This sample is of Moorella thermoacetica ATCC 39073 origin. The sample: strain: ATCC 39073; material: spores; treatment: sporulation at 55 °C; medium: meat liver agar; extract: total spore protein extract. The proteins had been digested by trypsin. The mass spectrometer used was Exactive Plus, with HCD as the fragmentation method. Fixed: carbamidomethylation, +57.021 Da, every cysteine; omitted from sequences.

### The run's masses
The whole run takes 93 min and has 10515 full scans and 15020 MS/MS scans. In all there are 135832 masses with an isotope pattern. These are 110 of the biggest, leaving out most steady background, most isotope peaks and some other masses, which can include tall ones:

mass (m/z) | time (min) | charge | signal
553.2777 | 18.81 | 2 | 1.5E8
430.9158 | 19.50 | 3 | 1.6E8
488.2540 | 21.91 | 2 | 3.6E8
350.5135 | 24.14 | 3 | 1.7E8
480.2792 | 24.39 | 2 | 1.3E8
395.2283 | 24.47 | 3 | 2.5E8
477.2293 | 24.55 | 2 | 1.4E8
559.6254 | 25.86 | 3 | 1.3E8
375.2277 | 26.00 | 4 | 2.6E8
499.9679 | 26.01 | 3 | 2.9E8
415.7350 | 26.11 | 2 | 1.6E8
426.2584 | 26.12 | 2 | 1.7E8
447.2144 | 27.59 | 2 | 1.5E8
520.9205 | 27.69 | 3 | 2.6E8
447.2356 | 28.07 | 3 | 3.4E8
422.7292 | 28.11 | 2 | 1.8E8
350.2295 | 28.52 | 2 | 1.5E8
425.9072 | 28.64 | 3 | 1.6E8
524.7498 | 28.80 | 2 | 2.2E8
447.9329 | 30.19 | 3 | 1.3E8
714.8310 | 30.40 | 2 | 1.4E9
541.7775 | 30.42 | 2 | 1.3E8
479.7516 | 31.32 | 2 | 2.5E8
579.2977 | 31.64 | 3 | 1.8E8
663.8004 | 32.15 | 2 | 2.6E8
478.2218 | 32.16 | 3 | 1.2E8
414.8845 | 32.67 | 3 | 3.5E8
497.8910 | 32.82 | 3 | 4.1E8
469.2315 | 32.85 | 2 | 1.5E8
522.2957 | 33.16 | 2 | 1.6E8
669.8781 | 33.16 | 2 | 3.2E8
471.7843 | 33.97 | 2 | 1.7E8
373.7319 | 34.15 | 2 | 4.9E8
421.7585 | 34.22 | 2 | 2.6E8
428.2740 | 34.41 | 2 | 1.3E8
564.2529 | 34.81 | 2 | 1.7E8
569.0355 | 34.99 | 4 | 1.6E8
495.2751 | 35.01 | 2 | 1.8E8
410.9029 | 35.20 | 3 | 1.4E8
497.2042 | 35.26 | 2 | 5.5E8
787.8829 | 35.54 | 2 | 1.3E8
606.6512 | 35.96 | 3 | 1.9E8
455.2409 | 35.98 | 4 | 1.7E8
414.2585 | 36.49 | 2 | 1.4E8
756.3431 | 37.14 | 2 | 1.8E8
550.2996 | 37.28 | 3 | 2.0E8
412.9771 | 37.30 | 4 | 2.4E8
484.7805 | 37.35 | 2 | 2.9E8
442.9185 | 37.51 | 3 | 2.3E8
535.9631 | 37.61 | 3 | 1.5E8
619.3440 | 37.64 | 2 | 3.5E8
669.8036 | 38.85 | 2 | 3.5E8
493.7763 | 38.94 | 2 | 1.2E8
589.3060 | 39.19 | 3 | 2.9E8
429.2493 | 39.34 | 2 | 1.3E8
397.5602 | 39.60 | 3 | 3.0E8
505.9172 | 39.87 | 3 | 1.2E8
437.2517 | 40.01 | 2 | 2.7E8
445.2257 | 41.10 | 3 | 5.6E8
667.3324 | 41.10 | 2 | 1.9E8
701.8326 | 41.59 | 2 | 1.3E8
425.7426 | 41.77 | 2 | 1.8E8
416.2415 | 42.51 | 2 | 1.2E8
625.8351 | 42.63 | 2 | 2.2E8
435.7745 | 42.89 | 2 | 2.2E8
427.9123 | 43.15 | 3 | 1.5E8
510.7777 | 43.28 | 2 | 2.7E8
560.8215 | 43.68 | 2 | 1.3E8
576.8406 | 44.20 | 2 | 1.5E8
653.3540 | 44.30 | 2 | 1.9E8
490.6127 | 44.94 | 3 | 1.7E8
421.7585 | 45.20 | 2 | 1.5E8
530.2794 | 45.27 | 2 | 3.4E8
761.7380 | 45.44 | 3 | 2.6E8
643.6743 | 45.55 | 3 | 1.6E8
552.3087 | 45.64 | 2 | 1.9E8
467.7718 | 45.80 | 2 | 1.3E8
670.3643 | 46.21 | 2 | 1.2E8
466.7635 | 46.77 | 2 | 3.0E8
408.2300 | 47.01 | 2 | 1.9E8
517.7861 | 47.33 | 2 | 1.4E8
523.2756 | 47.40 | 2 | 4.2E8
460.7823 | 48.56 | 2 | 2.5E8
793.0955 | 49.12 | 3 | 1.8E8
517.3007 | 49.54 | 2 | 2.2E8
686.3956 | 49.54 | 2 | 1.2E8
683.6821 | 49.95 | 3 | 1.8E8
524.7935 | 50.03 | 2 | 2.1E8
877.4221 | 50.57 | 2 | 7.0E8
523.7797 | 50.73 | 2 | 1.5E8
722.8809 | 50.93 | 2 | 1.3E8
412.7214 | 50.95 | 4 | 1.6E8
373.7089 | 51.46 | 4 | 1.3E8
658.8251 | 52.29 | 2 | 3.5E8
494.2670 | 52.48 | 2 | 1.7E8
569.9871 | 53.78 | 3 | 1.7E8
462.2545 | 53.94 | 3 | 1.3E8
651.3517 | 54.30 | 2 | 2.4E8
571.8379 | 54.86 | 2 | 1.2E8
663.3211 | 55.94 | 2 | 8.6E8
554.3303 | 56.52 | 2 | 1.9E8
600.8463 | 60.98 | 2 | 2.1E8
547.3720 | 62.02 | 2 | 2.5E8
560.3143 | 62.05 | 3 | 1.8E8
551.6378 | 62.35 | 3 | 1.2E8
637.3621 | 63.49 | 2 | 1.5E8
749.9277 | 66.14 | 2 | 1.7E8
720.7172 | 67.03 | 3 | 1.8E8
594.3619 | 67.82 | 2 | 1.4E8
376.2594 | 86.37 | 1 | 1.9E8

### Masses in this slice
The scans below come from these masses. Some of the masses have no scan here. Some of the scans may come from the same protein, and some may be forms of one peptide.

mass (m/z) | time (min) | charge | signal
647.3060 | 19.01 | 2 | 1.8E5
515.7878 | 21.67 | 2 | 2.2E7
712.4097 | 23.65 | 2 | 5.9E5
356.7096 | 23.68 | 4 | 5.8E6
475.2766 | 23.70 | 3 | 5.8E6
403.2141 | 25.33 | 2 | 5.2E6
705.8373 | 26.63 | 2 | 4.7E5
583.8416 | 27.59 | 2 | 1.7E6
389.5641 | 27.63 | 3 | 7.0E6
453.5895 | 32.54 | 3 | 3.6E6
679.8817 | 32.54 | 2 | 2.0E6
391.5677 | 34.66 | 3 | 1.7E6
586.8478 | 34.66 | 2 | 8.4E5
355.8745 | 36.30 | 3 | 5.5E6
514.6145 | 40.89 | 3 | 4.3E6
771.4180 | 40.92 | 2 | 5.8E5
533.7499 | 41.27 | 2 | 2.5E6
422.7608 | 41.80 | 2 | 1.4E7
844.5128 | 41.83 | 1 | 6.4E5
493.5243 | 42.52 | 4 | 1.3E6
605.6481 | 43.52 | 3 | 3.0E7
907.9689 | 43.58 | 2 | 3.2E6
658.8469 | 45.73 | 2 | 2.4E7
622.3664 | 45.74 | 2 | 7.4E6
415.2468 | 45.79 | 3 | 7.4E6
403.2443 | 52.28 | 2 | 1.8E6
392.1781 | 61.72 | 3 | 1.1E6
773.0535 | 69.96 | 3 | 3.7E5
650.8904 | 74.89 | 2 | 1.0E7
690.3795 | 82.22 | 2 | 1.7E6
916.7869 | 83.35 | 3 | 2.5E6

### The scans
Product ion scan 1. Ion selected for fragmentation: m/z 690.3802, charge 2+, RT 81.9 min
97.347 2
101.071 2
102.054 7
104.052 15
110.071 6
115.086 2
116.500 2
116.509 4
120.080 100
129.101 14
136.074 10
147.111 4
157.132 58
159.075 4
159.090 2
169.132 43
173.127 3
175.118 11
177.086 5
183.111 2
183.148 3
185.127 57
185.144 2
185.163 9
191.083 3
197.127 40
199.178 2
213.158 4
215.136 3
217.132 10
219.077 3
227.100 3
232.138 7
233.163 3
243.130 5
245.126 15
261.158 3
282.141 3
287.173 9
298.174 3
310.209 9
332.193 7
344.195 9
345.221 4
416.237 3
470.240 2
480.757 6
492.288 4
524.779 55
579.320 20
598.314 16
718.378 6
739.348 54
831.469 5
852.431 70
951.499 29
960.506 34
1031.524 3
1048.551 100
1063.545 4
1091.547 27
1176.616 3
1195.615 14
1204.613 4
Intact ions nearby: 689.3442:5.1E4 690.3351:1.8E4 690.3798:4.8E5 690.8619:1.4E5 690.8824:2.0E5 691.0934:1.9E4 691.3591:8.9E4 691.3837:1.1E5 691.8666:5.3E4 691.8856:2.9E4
Likeliest peptide: AIFPVICSFLGR (0.99)
Protein: Uncharacterized protein (Moth_0670, Q2RKP4)
Interpreted peaks: immonium F at 120.080, a2 at 157.132, int PV-CO at 169.132, y1 at 175.118, b2 at 185.127, int VI-CO at 185.163, int PV at 197.127, int VI at 213.158, int FP-CO at 217.132, y2 at 232.138, int IF-CO at 233.163, int FP at 245.126, int IF at 261.158, int PVI at 310.209, b3 at 332.193, int FPV at 344.195, y3 at 345.221, int PVIC at 470.240, y4 at 492.288, y9^2+ at 524.779, y5 at 579.320, y10^2+ at 598.314, y6 at 739.348, y7 at 852.431, y8 at 951.499, y9-NH3 at 1031.524, y9 at 1048.551, y10 at 1195.615

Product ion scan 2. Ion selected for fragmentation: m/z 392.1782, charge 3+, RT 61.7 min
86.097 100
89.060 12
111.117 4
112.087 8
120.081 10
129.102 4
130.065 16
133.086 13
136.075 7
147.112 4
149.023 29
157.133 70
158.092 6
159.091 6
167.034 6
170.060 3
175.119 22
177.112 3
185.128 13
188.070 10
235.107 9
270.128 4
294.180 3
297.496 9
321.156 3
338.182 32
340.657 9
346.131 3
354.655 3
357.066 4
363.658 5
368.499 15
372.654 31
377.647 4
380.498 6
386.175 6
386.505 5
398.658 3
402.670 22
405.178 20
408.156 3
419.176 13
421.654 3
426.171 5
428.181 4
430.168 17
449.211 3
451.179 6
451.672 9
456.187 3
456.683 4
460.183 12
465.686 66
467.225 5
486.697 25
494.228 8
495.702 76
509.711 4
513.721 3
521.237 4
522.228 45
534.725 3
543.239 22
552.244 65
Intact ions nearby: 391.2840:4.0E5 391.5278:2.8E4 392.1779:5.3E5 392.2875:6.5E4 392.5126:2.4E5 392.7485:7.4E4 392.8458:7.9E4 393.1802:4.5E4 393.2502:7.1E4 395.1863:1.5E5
Likeliest peptide: no confident match

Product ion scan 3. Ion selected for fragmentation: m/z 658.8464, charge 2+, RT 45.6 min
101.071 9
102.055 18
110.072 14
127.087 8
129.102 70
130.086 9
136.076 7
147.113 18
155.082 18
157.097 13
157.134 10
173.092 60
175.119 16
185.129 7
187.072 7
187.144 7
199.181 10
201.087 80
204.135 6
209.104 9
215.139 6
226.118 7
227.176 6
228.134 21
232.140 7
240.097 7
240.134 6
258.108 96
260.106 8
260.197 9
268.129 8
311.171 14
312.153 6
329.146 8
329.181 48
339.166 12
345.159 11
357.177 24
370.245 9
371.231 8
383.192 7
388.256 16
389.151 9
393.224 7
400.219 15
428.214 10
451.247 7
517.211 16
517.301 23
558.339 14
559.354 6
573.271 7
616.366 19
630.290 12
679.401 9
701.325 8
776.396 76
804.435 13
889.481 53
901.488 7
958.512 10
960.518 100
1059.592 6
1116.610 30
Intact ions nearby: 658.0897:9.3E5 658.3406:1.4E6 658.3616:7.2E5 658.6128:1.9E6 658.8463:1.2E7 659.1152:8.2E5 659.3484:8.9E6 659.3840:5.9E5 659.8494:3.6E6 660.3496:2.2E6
Likeliest peptide: AEGVAICVEQIK (0.99)
Protein: Methylenetetrahydrofolate reductase (Moth_1191, Q2RJ84)
Interpreted peaks: immonium Q at 101.071, immonium E at 102.055, y1-H2O at 129.102, y1-NH3 at 130.086, y1 at 147.113, int GV at 157.097, int AI-CO at 157.134, a2 at 173.092, int AI at 185.129, int EG at 187.072, b2 at 201.087, int GVA at 228.134, b3-H2O at 240.097, b3 at 258.108, int CV at 260.106, y2 at 260.197, a4 at 329.181, b4-H2O at 339.166, int AIC at 345.159, b4 at 357.177, y3-H2O at 370.245, y3-NH3 at 371.231, y3 at 388.256, int CVE at 389.151, a5 at 400.219, b5 at 428.214, int CVEQ at 517.211, y4 at 517.301, y5 at 616.366, b7 at 701.325, y6 at 776.396, y7 at 889.481, y8 at 960.518, y9 at 1059.592, y10 at 1116.610

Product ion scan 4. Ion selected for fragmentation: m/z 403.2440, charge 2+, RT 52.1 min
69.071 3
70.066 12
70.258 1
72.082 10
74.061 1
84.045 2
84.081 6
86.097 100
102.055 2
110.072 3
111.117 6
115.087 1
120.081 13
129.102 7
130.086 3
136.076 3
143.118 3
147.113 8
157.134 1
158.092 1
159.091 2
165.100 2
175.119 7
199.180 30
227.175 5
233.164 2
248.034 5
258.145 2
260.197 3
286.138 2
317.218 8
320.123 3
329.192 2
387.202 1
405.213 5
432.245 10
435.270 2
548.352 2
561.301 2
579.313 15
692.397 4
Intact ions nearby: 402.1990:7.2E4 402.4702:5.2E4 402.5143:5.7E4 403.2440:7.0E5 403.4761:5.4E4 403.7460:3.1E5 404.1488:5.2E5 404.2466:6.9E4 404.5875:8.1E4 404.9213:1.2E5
Likeliest peptide: LLFN(+0.98)GIK (0.99)
Protein: Uncharacterized protein (Moth_0670, Q2RKP4)
Interpreted peaks: immonium K-NH3 at 84.081, immonium L/I at 86.097, immonium F at 120.081, y1-H2O at 129.102, y1-NH3 at 130.086, y1 at 147.113, a2 at 199.180, b2 at 227.175, y2 at 260.197, int N(+0.98)GI at 286.138, y3 at 317.218, int FN(+0.98)G at 320.123, y4 at 432.245, y5 at 579.313, y6 at 692.397

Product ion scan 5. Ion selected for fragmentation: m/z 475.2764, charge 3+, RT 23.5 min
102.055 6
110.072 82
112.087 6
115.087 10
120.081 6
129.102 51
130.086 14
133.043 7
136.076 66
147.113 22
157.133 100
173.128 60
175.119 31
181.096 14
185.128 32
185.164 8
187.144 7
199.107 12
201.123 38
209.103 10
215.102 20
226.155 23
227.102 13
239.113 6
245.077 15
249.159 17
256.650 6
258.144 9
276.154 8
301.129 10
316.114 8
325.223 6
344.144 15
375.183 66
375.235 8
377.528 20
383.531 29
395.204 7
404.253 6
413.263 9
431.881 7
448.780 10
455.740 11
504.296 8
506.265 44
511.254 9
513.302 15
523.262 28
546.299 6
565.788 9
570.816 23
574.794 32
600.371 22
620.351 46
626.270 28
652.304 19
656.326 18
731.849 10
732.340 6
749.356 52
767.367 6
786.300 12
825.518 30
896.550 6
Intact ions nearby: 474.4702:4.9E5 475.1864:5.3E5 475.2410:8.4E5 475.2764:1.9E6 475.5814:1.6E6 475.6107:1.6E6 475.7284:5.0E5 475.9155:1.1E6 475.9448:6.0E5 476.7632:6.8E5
Likeliest peptide: ALVDEAPKPVKEK (0.99)
Protein: Large ribosomal subunit protein bL12 (rplL, Q2RFN8)
Interpreted peaks: immonium E at 102.055, y1-H2O at 129.102, y1-NH3 at 130.086, y1 at 147.113, a2 at 157.133, b2 at 185.128, y2-H2O at 258.144, y2 at 276.154, int DEA at 316.114, int KPV at 325.223, int VDE at 344.144, y3 at 404.253, y7^2+ at 413.263, y8^2+ at 448.780, y9-H2O^2+ at 504.296, y9^2+ at 513.302, y10^2+ at 570.816, y5 at 600.371, y11^2+ at 620.351, y7 at 825.518, y8 at 896.550

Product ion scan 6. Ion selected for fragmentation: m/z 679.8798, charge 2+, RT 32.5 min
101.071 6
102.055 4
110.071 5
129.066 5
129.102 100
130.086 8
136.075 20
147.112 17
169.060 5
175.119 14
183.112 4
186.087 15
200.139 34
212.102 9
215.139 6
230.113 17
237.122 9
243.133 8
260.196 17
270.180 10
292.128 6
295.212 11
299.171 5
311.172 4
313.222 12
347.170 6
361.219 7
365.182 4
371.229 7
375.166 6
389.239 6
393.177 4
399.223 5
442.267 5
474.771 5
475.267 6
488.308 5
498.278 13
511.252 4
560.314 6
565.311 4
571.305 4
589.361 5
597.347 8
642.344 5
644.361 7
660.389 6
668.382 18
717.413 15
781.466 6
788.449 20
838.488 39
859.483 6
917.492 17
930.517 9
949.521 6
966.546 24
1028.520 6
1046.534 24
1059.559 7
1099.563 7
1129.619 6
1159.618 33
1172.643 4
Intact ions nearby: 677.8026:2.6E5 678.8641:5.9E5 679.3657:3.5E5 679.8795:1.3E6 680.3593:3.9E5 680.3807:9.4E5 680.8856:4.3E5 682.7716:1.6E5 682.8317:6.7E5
Likeliest peptide: AKLEEAGATVEIK (0.99)
Protein: Large ribosomal subunit protein bL12 (rplL, Q2RFN8)
Interpreted peaks: immonium E at 102.055, y1-H2O at 129.102, y1-NH3 at 130.086, y1 at 147.112, b2-NH3 at 183.112, b2 at 200.139, y2 at 260.196, b3-H2O at 295.212, b3 at 313.222, y3-H2O at 371.229, y3 at 389.239, b4 at 442.267, y4 at 488.308, b5 at 571.305, b6 at 642.344, y12^2+ at 644.361, y6 at 660.389, y7 at 717.413, y8 at 788.449, y9 at 917.492, y10-H2O at 1028.520, y10 at 1046.534, b11 at 1099.563, y11 at 1159.618
Likely co-fragmented peptide: GATYQGLAVHSVR/2 at m/z 679.86, with b2 at 129.066, y1 at 175.119, b3 at 230.113, y3 at 361.219, b4 at 393.177, y4 at 498.278, y5 at 597.347, y6 at 668.382, y7 at 781.466, y8 at 838.488, y9 at 966.546

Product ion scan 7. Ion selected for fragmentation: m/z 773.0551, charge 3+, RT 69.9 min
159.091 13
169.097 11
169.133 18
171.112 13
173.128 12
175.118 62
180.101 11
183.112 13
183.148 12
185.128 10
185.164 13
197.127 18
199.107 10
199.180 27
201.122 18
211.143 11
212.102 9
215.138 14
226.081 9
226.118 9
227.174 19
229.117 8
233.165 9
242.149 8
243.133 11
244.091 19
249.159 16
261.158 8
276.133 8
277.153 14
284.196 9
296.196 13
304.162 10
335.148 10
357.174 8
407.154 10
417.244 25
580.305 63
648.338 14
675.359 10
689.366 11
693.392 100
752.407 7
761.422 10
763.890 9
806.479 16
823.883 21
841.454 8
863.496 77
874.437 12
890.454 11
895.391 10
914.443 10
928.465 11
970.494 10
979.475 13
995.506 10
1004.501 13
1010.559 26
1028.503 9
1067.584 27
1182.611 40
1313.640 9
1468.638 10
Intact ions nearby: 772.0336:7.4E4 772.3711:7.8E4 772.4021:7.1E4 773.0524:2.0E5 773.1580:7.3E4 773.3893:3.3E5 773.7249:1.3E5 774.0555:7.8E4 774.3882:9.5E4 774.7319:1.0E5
Likeliest peptide: IKNEYLENMN(+0.98)GFGILYIER (0.99)
Protein: Uncharacterized protein (Moth_0670, Q2RKP4)
Interpreted peaks: int GI at 171.112, y1 at 175.118, int IL-CO at 199.180, int LE-CO at 215.138, int NE-H2O at 226.081, int IL at 227.174, int LE at 243.133, int NE at 244.091, int YL-CO at 249.159, int YL at 277.153, int GIL at 284.196, y2 at 304.162, int LEN at 357.174, int NEY at 407.154, y3 at 417.244, y4 at 580.305, b5 at 648.338, y5 at 693.392, b6 at 761.422, y6 at 806.479, y7 at 863.496, b7 at 890.454, b8 at 1004.501, y8 at 1010.559, y9 at 1067.584, y10 at 1182.611, y11 at 1313.640

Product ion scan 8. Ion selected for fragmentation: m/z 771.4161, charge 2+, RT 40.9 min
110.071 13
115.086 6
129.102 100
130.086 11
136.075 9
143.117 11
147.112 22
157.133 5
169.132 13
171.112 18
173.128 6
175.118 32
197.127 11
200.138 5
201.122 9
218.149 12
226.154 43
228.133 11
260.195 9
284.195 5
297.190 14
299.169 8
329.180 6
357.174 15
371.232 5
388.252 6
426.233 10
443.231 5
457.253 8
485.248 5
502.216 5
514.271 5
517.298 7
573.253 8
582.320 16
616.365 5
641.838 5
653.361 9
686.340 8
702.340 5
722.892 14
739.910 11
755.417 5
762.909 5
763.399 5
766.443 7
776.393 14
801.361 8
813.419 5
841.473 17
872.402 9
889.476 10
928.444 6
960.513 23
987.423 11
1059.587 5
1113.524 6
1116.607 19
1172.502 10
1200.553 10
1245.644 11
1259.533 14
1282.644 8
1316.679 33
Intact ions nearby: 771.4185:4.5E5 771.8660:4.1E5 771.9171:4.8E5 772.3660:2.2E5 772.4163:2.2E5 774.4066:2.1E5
Against scan 3, this peptide measures about 225.14 Da heavier. Recurring here: that scan's y3, y4, y5, y6, y7, y8, y9 and y10. Moved by the same mass: that scan's b2 to 426.233 (b4 here), b4 to 582.320 (b6 here), b5 to 653.361 (b7 here).
Likeliest peptide: PKAEGVAICVEQIK (0.90)
Protein: Methylenetetrahydrofolate reductase (Moth_1191, Q2RJ84)
Interpreted peaks: y1-H2O at 129.102, y1-NH3 at 130.086, int VA-CO at 143.117, y1 at 147.112, int VA at 171.112, int KA at 200.138, b2 at 226.154, int GVA at 228.133, y2 at 260.195, int VAI at 284.195, b3 at 297.190, int KAE at 329.180, int VEQ at 357.174, y3-NH3 at 371.232, y3 at 388.252, b4 at 426.233, y4 at 517.298, b6 at 582.320, y5 at 616.365, b7 at 653.361, y13^2+ at 722.892, precursor-NH3^2+ at 762.909, b8 at 766.443, y6 at 776.393, y7 at 889.476, y8 at 960.513, y9 at 1059.587, y10 at 1116.607, y11 at 1245.644, b12 at 1282.644, y12 at 1316.679

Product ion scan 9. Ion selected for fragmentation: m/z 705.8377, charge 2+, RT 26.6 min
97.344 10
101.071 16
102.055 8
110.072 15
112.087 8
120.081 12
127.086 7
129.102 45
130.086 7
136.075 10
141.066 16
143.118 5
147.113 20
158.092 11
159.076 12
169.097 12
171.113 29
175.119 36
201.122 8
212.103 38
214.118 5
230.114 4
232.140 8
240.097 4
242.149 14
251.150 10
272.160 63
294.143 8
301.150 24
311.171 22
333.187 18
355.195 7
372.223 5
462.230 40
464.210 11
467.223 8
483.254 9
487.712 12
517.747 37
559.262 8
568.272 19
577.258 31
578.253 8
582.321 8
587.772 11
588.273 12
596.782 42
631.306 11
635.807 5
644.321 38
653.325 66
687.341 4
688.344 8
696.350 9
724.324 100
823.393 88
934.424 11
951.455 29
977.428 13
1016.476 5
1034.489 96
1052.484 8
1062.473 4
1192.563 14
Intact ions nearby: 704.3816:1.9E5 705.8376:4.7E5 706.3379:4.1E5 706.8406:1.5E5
Likeliest peptide: not identified

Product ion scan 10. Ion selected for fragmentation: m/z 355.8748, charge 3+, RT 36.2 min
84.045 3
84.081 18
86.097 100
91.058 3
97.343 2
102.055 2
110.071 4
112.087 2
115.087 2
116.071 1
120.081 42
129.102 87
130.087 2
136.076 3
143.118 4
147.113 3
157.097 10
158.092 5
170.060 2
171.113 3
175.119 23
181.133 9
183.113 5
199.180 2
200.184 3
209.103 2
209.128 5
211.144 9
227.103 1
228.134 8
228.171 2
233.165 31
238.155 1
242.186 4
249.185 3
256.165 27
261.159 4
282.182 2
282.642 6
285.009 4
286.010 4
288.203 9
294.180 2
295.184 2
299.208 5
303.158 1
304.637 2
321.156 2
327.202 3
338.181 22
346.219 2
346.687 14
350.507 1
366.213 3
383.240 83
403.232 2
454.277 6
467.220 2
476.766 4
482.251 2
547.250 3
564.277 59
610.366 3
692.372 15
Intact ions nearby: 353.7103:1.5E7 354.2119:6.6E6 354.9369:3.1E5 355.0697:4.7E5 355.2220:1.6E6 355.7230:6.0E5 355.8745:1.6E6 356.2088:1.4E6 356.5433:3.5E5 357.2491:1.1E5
Likeliest peptide: LFIKPEYR (0.99)
Protein: Uncharacterized protein (Moth_0670, Q2RKP4)
Interpreted peaks: immonium E-H2O at 84.045, immonium K-NH3 at 84.081, immonium L/I at 86.097, immonium E at 102.055, immonium R-NH3 at 112.087, immonium F at 120.081, immonium Y at 136.076, y1-NH3 at 158.092, y1 at 175.119, int PE at 227.103, a2 at 233.165, int IK at 242.186, b2 at 261.159, y4^2+ at 282.642, y2-NH3 at 321.156, y2 at 338.181, y5^2+ at 346.687, y6^2+ at 403.232, y3 at 467.220, y7^2+ at 476.766, y4-NH3 at 547.250, y4 at 564.277, y5 at 692.372

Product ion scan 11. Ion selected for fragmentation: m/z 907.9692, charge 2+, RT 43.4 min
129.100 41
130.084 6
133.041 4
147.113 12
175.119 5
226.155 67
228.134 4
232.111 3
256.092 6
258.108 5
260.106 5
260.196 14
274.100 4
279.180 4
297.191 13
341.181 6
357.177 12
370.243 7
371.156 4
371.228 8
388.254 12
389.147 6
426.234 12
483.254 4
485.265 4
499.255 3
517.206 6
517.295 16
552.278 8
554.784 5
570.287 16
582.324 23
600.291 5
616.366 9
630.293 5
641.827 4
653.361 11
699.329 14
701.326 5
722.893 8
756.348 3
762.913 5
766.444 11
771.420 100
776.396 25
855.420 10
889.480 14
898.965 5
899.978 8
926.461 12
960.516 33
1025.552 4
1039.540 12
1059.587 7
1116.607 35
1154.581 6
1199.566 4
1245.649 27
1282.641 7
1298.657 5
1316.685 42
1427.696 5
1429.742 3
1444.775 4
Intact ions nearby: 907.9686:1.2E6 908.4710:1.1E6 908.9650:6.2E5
Relative to scan 8, this peptide measures about 273.11 Da heavier. Shared peaks include scan 8's y6, y7, y8, y9, y10, y11, y12 and y13^2+. Shifted by that mass: that scan's b2 to 499.255 (b5 here), b3 to 570.287 (b6 here), b4 to 699.329 (b7 here), b6 to 855.420 (b9 here), b7 to 926.461 (b10 here).
Likeliest peptide: ASDPKAEGVAICVEQIK (0.99)
Protein: Methylenetetrahydrofolate reductase (Moth_1191, Q2RJ84)
Interpreted peaks: y1-H2O at 129.100, y1-NH3 at 130.084, immonium C(cam) at 133.041, y1 at 147.113, int PK at 226.155, int GVA at 228.134, int CV-CO at 232.111, b3-H2O at 256.092, int EQ at 258.108, int CV at 260.106, y2 at 260.196, b3 at 274.100, int PKA at 297.191, int DPK at 341.181, int VEQ at 357.177, y3-H2O at 370.243, b4 at 371.156, y3-NH3 at 371.228, y3 at 388.254, int CVE at 389.147, int PKAE at 426.234, int PKAEG at 483.254, b5 at 499.255, int CVEQ at 517.206, y4 at 517.295, b6-H2O at 552.278, b6 at 570.287, int PKAEGV at 582.324, b12^2+ at 600.291, y5 at 616.366, b7 at 699.329, y13^2+ at 722.893, b8 at 756.348, y14-NH3^2+ at 762.913, y14^2+ at 771.420, y6 at 776.396, b9 at 855.420, y7 at 889.480, precursor-H2O^2+ at 898.965, b10 at 926.461, y8 at 960.516, b11 at 1039.540, y9 at 1059.587, y10 at 1116.607, b12 at 1199.566, y11 at 1245.649, y12 at 1316.685, y13 at 1444.775

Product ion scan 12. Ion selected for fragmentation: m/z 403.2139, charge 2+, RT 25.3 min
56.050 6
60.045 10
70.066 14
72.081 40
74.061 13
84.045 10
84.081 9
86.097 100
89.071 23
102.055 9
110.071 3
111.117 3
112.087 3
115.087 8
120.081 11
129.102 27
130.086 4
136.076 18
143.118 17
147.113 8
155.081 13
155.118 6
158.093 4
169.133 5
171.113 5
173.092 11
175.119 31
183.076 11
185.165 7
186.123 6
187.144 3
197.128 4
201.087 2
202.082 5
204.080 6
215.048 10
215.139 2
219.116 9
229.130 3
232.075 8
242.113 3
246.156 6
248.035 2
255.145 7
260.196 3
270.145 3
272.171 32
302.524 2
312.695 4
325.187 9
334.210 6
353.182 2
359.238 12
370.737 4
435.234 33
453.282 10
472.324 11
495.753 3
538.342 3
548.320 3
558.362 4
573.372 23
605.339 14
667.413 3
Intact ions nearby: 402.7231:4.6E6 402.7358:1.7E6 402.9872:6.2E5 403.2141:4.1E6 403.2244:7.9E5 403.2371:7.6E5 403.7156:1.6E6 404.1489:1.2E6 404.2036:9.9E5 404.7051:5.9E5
Likeliest peptide: EAGLYPR (0.98)
Protein: Methylenetetrahydrofolate reductase (Moth_1191, Q2RJ84)
Interpreted peaks: immonium P at 70.066, immonium E-H2O at 84.045, immonium L/I at 86.097, a1 at 102.055, immonium R-NH3 at 112.087, immonium Y at 136.076, int GL-CO at 143.118, y1-NH3 at 158.093, int GL at 171.113, a2 at 173.092, y1 at 175.119, b2-H2O at 183.076, b2 at 201.087, y2-NH3 at 255.145, y2 at 272.171, b4-H2O at 353.182, y3 at 435.234, y4 at 548.320, y5 at 605.339

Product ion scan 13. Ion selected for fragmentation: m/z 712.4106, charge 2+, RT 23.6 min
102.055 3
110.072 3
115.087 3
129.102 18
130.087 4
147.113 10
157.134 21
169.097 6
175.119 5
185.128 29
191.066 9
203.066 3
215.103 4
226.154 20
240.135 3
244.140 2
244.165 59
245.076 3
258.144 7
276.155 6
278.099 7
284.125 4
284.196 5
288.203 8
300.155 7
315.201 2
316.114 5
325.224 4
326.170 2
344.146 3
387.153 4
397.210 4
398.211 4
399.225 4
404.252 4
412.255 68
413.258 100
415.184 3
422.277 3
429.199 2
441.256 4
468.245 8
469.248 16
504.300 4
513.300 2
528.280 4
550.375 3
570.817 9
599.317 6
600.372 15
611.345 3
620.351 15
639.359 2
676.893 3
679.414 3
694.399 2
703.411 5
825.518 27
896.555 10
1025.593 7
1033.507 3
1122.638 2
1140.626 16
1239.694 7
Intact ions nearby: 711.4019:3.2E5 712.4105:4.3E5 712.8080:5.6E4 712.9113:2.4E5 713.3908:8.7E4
The same neutral mass as scan 5, in a different charge state and at about the same time. The peaks in common include that scan's y2, y3, y5, y7, y8, y9^2+, y10^2+ and y11^2+.
Likeliest peptide: ALVDEAPKPVKEK (0.99)
Protein: Large ribosomal subunit protein bL12 (rplL, Q2RFN8)
Interpreted peaks: immonium E at 102.055, y1-H2O at 129.102, y1-NH3 at 130.087, y1 at 147.113, a2 at 157.134, int AP at 169.097, b2 at 185.128, int VD at 215.103, int PK at 226.154, int DE at 245.076, y2-H2O at 258.144, y2 at 276.155, b3 at 284.196, int DEA at 316.114, int KPV at 325.224, int VDE at 344.146, b4 at 399.225, y3 at 404.252, int VDEA at 415.184, int PKPV at 422.277, y9-H2O^2+ at 504.300, y9^2+ at 513.300, int PKPVK at 550.375, y10^2+ at 570.817, y5 at 600.372, y11-H2O^2+ at 611.345, y11^2+ at 620.351, b12^2+ at 639.359, y12^2+ at 676.893, int PKPVKE at 679.414, precursor-H2O^2+ at 703.411, y7 at 825.518, y8 at 896.555, y9 at 1025.593, y10 at 1140.626, y11 at 1239.694

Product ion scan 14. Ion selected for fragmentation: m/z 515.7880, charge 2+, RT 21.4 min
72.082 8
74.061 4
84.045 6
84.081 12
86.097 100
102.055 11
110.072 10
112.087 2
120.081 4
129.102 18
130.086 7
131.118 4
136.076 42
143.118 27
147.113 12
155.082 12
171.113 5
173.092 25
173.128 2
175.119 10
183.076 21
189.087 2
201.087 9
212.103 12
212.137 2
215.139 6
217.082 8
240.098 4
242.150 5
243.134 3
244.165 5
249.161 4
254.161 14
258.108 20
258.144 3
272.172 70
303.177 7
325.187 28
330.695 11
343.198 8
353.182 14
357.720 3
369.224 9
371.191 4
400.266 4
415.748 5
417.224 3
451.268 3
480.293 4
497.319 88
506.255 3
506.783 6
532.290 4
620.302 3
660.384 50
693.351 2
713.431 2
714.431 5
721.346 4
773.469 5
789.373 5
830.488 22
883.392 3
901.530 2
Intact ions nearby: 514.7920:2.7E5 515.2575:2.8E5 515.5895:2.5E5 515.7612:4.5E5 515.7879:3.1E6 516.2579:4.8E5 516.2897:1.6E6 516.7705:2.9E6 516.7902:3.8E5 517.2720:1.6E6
Relative to scan 12, this peptide measures about 225.15 Da heavier. Recurring here: scan 12's b2. Shifted by that mass: scan 12's y1 to 400.266 (y3 here), y2 to 497.319 (y4 here), y3 to 660.384 (y5 here), y4 to 773.469 (y6 here), y5 to 830.488 (y7 here).
Likeliest peptide: EAGLYPRPK (0.99)
Protein: Methylenetetrahydrofolate reductase (Moth_1191, Q2RJ84)
Interpreted peaks: immonium E-H2O at 84.045, immonium K-NH3 at 84.081, immonium L/I at 86.097, a1 at 102.055, immonium R-NH3 at 112.087, y1-H2O at 129.102, y1-NH3 at 130.086, immonium Y at 136.076, int GL-CO at 143.118, y1 at 147.113, int GL at 171.113, a2 at 173.092, b2-H2O at 183.076, b2 at 201.087, b3-H2O at 240.098, int AGL at 242.150, y2 at 244.165, y4^2+ at 249.161, int PR at 254.161, b3 at 258.108, y5^2+ at 330.695, a4 at 343.198, b4-H2O at 353.182, b4 at 371.191, y3 at 400.266, y7^2+ at 415.748, int YPR at 417.224, y8^2+ at 451.268, y4-NH3 at 480.293, y4 at 497.319, precursor-H2O^2+ at 506.783, y5 at 660.384, y6 at 773.469, y7 at 830.488, y8 at 901.530

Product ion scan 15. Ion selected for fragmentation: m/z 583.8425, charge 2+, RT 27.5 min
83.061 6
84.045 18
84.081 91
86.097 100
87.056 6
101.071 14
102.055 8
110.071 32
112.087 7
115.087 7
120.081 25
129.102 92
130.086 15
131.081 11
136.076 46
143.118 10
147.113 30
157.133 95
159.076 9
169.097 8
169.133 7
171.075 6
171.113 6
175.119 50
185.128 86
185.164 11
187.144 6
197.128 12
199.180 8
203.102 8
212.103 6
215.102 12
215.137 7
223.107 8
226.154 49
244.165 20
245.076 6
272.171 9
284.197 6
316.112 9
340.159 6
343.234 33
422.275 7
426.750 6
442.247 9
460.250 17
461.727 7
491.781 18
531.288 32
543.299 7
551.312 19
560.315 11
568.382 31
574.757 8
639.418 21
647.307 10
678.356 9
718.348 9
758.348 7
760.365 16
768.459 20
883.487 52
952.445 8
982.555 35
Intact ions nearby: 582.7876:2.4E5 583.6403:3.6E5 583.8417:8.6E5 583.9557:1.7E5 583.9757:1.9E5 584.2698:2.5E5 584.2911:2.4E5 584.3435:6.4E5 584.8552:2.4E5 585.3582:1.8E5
Relative to scan 13, the neutral mass is about 257.14 Da lighter. Recurring here: scan 13's b2, b3 and y1. Moved by the same mass: scan 13's y5 to 343.234 (y3 here), y7 to 568.382 (y5 here), y8 to 639.418 (y6 here), y9 to 768.459 (y7 here), y10 to 883.487 (y8 here).
Likeliest peptide: ALVDEAPKPVK (0.98)
Protein: Large ribosomal subunit protein bL12 (rplL, Q2RFN8)
Interpreted peaks: immonium E-H2O at 84.045, immonium K-NH3 at 84.081, immonium L/I at 86.097, immonium E at 102.055, y1-H2O at 129.102, y1-NH3 at 130.086, y1 at 147.113, a2 at 157.133, int AP at 169.097, int PV-CO at 169.133, b2 at 185.128, int PV at 197.128, int VD at 215.102, int PK at 226.154, int DE at 245.076, b3 at 284.197, int DEA at 316.112, y3 at 343.234, int PKPV at 422.275, y8^2+ at 442.247, y9^2+ at 491.781, y5 at 568.382, y6 at 639.418, y7 at 768.459, y8 at 883.487, y9 at 982.555

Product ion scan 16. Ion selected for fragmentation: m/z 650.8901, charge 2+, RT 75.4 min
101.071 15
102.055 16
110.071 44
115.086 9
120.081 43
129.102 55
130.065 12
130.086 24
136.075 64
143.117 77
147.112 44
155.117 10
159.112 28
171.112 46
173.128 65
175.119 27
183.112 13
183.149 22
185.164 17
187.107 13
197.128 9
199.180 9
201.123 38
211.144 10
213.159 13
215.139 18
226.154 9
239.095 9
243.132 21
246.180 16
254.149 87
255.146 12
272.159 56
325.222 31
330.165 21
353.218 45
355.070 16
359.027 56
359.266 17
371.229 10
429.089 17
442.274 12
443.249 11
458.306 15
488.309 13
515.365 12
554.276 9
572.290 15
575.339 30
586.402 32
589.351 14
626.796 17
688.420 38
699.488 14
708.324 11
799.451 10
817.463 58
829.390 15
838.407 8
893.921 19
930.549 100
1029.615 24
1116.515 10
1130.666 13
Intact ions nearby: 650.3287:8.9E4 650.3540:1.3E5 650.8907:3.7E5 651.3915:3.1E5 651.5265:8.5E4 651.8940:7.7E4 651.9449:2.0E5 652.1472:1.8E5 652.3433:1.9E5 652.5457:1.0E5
Likeliest peptide: GLTVLELSELVK (0.99)
Protein: Large ribosomal subunit protein bL12 (rplL, Q2RFN8)
Interpreted peaks: immonium E at 102.055, y1-H2O at 129.102, y1-NH3 at 130.086, a2 at 143.117, y1 at 147.112, b2 at 171.112, int TV-CO at 173.128, int TV-H2O at 183.112, int VL-CO at 185.164, int LT-H2O at 197.128, int TV at 201.123, int VL at 213.159, int LT at 215.139, int LE at 243.132, y2 at 246.180, b3-H2O at 254.149, b3 at 272.159, int ELS at 330.165, b4-H2O at 353.218, y3 at 359.266, b4 at 371.229, int TVLE at 443.249, y4 at 488.309, y5 at 575.339, y6 at 688.420, y7-H2O at 799.451, y7 at 817.463, y8 at 930.549, y9 at 1029.615, y10 at 1130.666

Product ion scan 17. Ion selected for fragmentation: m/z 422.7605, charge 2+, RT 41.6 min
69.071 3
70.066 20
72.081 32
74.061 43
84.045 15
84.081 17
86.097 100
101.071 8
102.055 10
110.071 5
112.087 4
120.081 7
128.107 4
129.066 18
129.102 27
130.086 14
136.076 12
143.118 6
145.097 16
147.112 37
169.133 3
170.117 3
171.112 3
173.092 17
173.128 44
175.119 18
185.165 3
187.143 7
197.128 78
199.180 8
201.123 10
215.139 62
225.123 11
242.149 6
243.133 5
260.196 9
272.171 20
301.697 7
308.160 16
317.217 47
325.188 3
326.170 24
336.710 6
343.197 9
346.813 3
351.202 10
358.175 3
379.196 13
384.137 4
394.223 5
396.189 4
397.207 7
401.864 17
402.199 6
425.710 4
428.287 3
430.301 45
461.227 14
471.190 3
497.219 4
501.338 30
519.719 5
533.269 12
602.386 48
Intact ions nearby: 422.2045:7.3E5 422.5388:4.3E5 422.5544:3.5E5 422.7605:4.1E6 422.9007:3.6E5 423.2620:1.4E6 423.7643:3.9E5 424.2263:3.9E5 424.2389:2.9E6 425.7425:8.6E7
Likeliest peptide: EITALGLK (0.99)
Protein: Large ribosomal subunit protein bL12 (rplL, Q2RFN8)
Interpreted peaks: immonium T at 74.061, immonium E-H2O at 84.045, immonium K-NH3 at 84.081, immonium L/I at 86.097, a1 at 102.055, y1-H2O at 129.102, y1-NH3 at 130.086, int LG-CO at 143.118, int TA-CO at 145.097, y1 at 147.112, int LG at 171.112, int TA at 173.092, a2 at 215.139, b2-H2O at 225.123, int ALG at 242.149, b2 at 243.133, y2 at 260.196, y6^2+ at 301.697, y3 at 317.217, b3-H2O at 326.170, int TALG at 343.197, b4-H2O at 397.207, y4 at 430.301, y5 at 501.338, y6 at 602.386

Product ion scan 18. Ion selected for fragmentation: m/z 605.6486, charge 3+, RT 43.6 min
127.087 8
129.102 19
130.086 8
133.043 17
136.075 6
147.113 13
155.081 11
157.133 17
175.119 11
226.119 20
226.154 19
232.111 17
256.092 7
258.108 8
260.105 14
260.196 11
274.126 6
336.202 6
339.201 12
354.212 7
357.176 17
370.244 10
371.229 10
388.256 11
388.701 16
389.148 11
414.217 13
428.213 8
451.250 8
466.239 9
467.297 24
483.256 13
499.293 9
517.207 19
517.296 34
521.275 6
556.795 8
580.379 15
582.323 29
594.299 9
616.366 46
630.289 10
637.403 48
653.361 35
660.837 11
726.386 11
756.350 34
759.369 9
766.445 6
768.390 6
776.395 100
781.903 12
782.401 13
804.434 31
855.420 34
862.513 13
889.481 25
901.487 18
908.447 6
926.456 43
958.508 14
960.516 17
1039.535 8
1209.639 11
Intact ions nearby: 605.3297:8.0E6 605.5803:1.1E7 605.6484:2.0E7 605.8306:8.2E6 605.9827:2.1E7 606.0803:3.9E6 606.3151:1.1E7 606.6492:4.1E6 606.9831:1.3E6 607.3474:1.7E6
The same neutral mass as scan 11, at another charge and at about the same time. Recurring here: scan 11's y1, y2, y3, y4, y5, y6, y7 and y8.
Likeliest peptide: ASDPKAEGVAICVEQIK (0.99)
Protein: Methylenetetrahydrofolate reductase (Moth_1191, Q2RJ84)
Interpreted peaks: y1-H2O at 129.102, y1-NH3 at 130.086, immonium C(cam) at 133.043, y1 at 147.113, int PK at 226.154, int CV-CO at 232.111, b3-H2O at 256.092, int EQ at 258.108, int CV at 260.105, y2 at 260.196, int VEQ at 357.176, y3-H2O at 370.244, y3-NH3 at 371.229, y3 at 388.256, y6^2+ at 388.701, int CVE at 389.148, b9^2+ at 428.213, int PKAEG at 483.256, int CVEQ at 517.207, y4 at 517.296, int PKAEGV at 582.323, y5 at 616.366, b8 at 756.350, y6-NH3 at 759.369, y6 at 776.395, b9 at 855.420, y7 at 889.481, b10-H2O at 908.447, b10 at 926.456, y8 at 960.516, b11 at 1039.535

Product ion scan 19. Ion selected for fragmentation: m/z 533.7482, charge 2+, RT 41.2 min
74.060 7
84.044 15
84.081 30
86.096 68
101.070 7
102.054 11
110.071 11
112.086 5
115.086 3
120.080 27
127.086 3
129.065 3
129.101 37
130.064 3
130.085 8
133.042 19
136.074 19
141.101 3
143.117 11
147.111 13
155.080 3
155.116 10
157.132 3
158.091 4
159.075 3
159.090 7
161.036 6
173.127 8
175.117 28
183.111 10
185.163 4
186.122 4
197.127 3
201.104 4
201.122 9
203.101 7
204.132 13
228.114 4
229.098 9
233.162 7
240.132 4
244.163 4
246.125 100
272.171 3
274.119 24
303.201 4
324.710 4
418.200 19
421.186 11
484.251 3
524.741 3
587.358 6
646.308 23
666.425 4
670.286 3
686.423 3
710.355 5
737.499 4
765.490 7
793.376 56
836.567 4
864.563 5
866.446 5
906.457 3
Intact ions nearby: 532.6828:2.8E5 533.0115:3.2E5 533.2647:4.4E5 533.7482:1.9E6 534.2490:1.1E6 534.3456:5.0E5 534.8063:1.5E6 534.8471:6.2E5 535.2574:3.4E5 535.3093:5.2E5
Likeliest peptide: CLFIDNER (0.90)
Protein: Uncharacterized protein (Moth_0670, Q2RKP4)
Interpreted peaks: immonium E-H2O at 84.044, immonium L/I at 86.096, immonium E at 102.054, immonium R-NH3 at 112.086, immonium F at 120.080, a1 at 133.042, y1-NH3 at 158.091, y1 at 175.117, a2 at 246.125, b2 at 274.119, y3 at 418.200, b3 at 421.186, precursor-H2O^2+ at 524.741, y5 at 646.308, y6 at 793.376, y7 at 906.457

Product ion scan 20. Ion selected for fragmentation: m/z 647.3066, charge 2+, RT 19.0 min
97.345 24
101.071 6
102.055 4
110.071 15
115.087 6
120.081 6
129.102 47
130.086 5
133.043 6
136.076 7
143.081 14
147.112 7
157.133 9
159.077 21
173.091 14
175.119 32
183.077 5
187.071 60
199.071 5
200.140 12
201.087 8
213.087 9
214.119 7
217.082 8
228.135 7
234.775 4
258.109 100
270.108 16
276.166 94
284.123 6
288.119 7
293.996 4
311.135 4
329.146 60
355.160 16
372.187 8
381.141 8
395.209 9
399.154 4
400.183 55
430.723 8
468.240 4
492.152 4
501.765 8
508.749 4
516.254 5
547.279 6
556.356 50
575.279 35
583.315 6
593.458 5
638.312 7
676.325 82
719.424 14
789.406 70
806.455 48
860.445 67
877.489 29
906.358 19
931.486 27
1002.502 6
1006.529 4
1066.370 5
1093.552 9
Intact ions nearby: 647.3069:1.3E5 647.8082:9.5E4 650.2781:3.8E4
Likeliest peptide: unidentified
Some peaks fit a peptide that may have been co-isolated: EASEASYPGVKR/2 at m/z 647.33, with y1 at 175.119, b2 at 201.087, b3 at 288.119, y5 at 556.356, y6 at 719.424, y7 at 806.455, y8 at 877.489, y9 at 1006.529

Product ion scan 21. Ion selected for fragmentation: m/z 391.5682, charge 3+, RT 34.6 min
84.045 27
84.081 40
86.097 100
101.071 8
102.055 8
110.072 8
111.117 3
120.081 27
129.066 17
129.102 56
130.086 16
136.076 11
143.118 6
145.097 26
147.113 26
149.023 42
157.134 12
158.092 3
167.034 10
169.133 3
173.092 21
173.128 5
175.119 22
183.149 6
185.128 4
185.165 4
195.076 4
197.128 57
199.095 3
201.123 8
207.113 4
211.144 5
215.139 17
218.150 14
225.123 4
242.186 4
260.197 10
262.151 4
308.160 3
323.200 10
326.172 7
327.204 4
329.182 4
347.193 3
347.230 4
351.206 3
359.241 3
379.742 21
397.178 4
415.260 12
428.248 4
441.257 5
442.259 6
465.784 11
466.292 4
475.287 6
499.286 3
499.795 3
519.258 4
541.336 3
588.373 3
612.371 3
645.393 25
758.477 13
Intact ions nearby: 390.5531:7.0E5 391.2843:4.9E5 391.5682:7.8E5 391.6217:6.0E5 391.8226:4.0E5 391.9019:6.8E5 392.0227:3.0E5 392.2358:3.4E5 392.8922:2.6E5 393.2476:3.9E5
Compared with scan 17, this peptide measures about 328.18 Da heavier. The peaks in common include that scan's y1. Shifted by that mass, divided by the ion's charge: that scan's y2 to 588.373 (y5 here), y3 to 645.393 (y6 here), y4 to 758.477 (y7 here), y6^2+ to 465.784 (y9^2+ here).
Likeliest peptide: EITALGLKEAK (0.99)
Protein: Large ribosomal subunit protein bL12 (rplL, Q2RFN8)
Interpreted peaks: immonium E-H2O at 84.045, immonium K-NH3 at 84.081, immonium L/I at 86.097, a1 at 102.055, y1-H2O at 129.102, y1-NH3 at 130.086, y1 at 147.113, y2-NH3 at 201.123, a2 at 215.139, y2 at 218.150, b2-H2O at 225.123, y6^2+ at 323.200, b3-H2O at 326.172, y3-H2O at 329.182, y3 at 347.193, y7^2+ at 379.742, y8^2+ at 415.260, int GLKE at 428.248, y9^2+ at 465.784, y4 at 475.287, y5 at 588.373, y6 at 645.393, y7 at 758.477

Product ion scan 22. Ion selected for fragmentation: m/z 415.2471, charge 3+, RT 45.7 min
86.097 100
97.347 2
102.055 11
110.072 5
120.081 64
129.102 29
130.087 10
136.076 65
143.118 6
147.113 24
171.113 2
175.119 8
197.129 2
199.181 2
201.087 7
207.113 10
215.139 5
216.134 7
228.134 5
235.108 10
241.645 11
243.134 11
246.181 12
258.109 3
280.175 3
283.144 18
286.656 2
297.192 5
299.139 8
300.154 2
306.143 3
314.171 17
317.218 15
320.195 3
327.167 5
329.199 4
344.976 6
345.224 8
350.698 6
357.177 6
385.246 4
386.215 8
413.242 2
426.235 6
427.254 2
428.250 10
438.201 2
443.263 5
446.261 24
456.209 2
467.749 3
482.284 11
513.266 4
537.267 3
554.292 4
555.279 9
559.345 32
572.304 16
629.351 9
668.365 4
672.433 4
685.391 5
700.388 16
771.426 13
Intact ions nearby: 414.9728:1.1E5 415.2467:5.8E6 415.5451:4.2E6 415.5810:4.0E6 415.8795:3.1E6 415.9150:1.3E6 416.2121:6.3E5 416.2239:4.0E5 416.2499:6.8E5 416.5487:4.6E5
Likeliest peptide: SKVQEIIEAVK (0.99)
Protein: Large ribosomal subunit protein bL12 (rplL, Q2RFN8)
Interpreted peaks: immonium L/I at 86.097, immonium E at 102.055, y1-H2O at 129.102, y1-NH3 at 130.087, int AV-CO at 143.118, y1 at 147.113, int AV at 171.113, int EA at 201.087, int EI-CO at 215.139, b2 at 216.134, int VQ at 228.134, int EI at 243.134, y2 at 246.181, int QE at 258.109, y5^2+ at 280.175, b5^2+ at 286.656, b3-H2O at 297.192, int EAV at 300.154, int IEA at 314.171, y3 at 317.218, int VQE at 357.177, int IEAV at 413.242, b4-NH3 at 426.235, int IIEA at 427.254, y4-H2O at 428.250, b4 at 443.263, y4 at 446.261, b5-H2O at 554.292, b5-NH3 at 555.279, y5 at 559.345, b5 at 572.304, b6-NH3 at 668.365, y6 at 672.433, b6 at 685.391
Likely co-fragmented peptide: FYYAAFHAVR/3 at m/z 415.55, with y1 at 175.119, y3 at 345.224, y4 at 482.284, y5 at 629.351, y6 at 700.388, y7 at 771.426

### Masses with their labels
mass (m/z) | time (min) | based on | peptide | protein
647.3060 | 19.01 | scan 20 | unknown | -
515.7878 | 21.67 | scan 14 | EAGLYPRPK | Methylenetetrahydrofolate reductase (Q2RJ84)
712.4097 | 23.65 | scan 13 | ALVDEAPKPVKEK | rplL
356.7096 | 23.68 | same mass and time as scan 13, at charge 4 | ALVDEAPKPVKEK | rplL
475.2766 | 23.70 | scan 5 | ALVDEAPKPVKEK | rplL
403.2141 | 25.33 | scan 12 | EAGLYPR | Methylenetetrahydrofolate reductase (Q2RJ84)
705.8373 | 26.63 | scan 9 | unknown | -
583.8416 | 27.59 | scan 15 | ALVDEAPKPVK | rplL
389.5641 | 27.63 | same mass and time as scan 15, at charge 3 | ALVDEAPKPVK | rplL
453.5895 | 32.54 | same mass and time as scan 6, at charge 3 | AKLEEAGATVEIK | rplL
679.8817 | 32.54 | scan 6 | AKLEEAGATVEIK | rplL
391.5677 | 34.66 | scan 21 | EITALGLKEAK | rplL
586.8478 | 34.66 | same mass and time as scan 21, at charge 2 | EITALGLKEAK | rplL
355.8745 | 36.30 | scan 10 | LFIKPEYR | Uncharacterized protein (Q2RKP4)
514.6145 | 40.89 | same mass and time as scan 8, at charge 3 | PKAEGVAICVEQIK | Methylenetetrahydrofolate reductase (Q2RJ84)
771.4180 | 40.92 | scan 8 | PKAEGVAICVEQIK | Methylenetetrahydrofolate reductase (Q2RJ84)
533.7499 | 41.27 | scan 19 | CLFIDNER | Uncharacterized protein (Q2RKP4)
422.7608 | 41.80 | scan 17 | EITALGLK | rplL
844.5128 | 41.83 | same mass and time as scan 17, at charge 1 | EITALGLK | rplL
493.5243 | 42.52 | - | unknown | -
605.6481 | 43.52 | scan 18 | ASDPKAEGVAICVEQIK | Methylenetetrahydrofolate reductase (Q2RJ84)
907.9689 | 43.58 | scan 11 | ASDPKAEGVAICVEQIK | Methylenetetrahydrofolate reductase (Q2RJ84)
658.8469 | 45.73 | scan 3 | AEGVAICVEQIK | Methylenetetrahydrofolate reductase (Q2RJ84)
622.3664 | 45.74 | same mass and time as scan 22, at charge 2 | SKVQEIIEAVK | rplL
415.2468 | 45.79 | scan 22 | SKVQEIIEAVK | rplL
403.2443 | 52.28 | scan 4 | LLFN(+0.98)GIK | Uncharacterized protein (Q2RKP4)
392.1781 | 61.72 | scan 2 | unknown | -
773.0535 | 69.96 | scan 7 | IKNEYLENMN(+0.98)GFGILYIER | Uncharacterized protein (Q2RKP4)
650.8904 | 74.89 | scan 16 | GLTVLELSELVK | rplL
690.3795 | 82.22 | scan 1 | AIFPVICSFLGR | Uncharacterized protein (Q2RKP4)
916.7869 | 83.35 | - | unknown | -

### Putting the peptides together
- Scans 1, 4, 7, 10 and 19: 5 peptides of Uncharacterized protein (Moth_0670, Q2RKP4). These scans cover residues 6-12, 75-82, 115-141 and 148-159 of its 218 residues.
- Scans 3, 8, 11, 12, 14 and 18: 5 peptides of Methylenetetrahydrofolate reductase (Moth_1191, Q2RJ84). These scans cover residues 252-268 and 296-304 of its 306 residues.
- Scans 5, 6, 13, 15, 16, 17, 21 and 22: 7 peptides of Large ribosomal subunit protein bL12 (rplL, Q2RFN8). These scans cover residues 2-24, 80-103 and 114-126 of its 126 residues.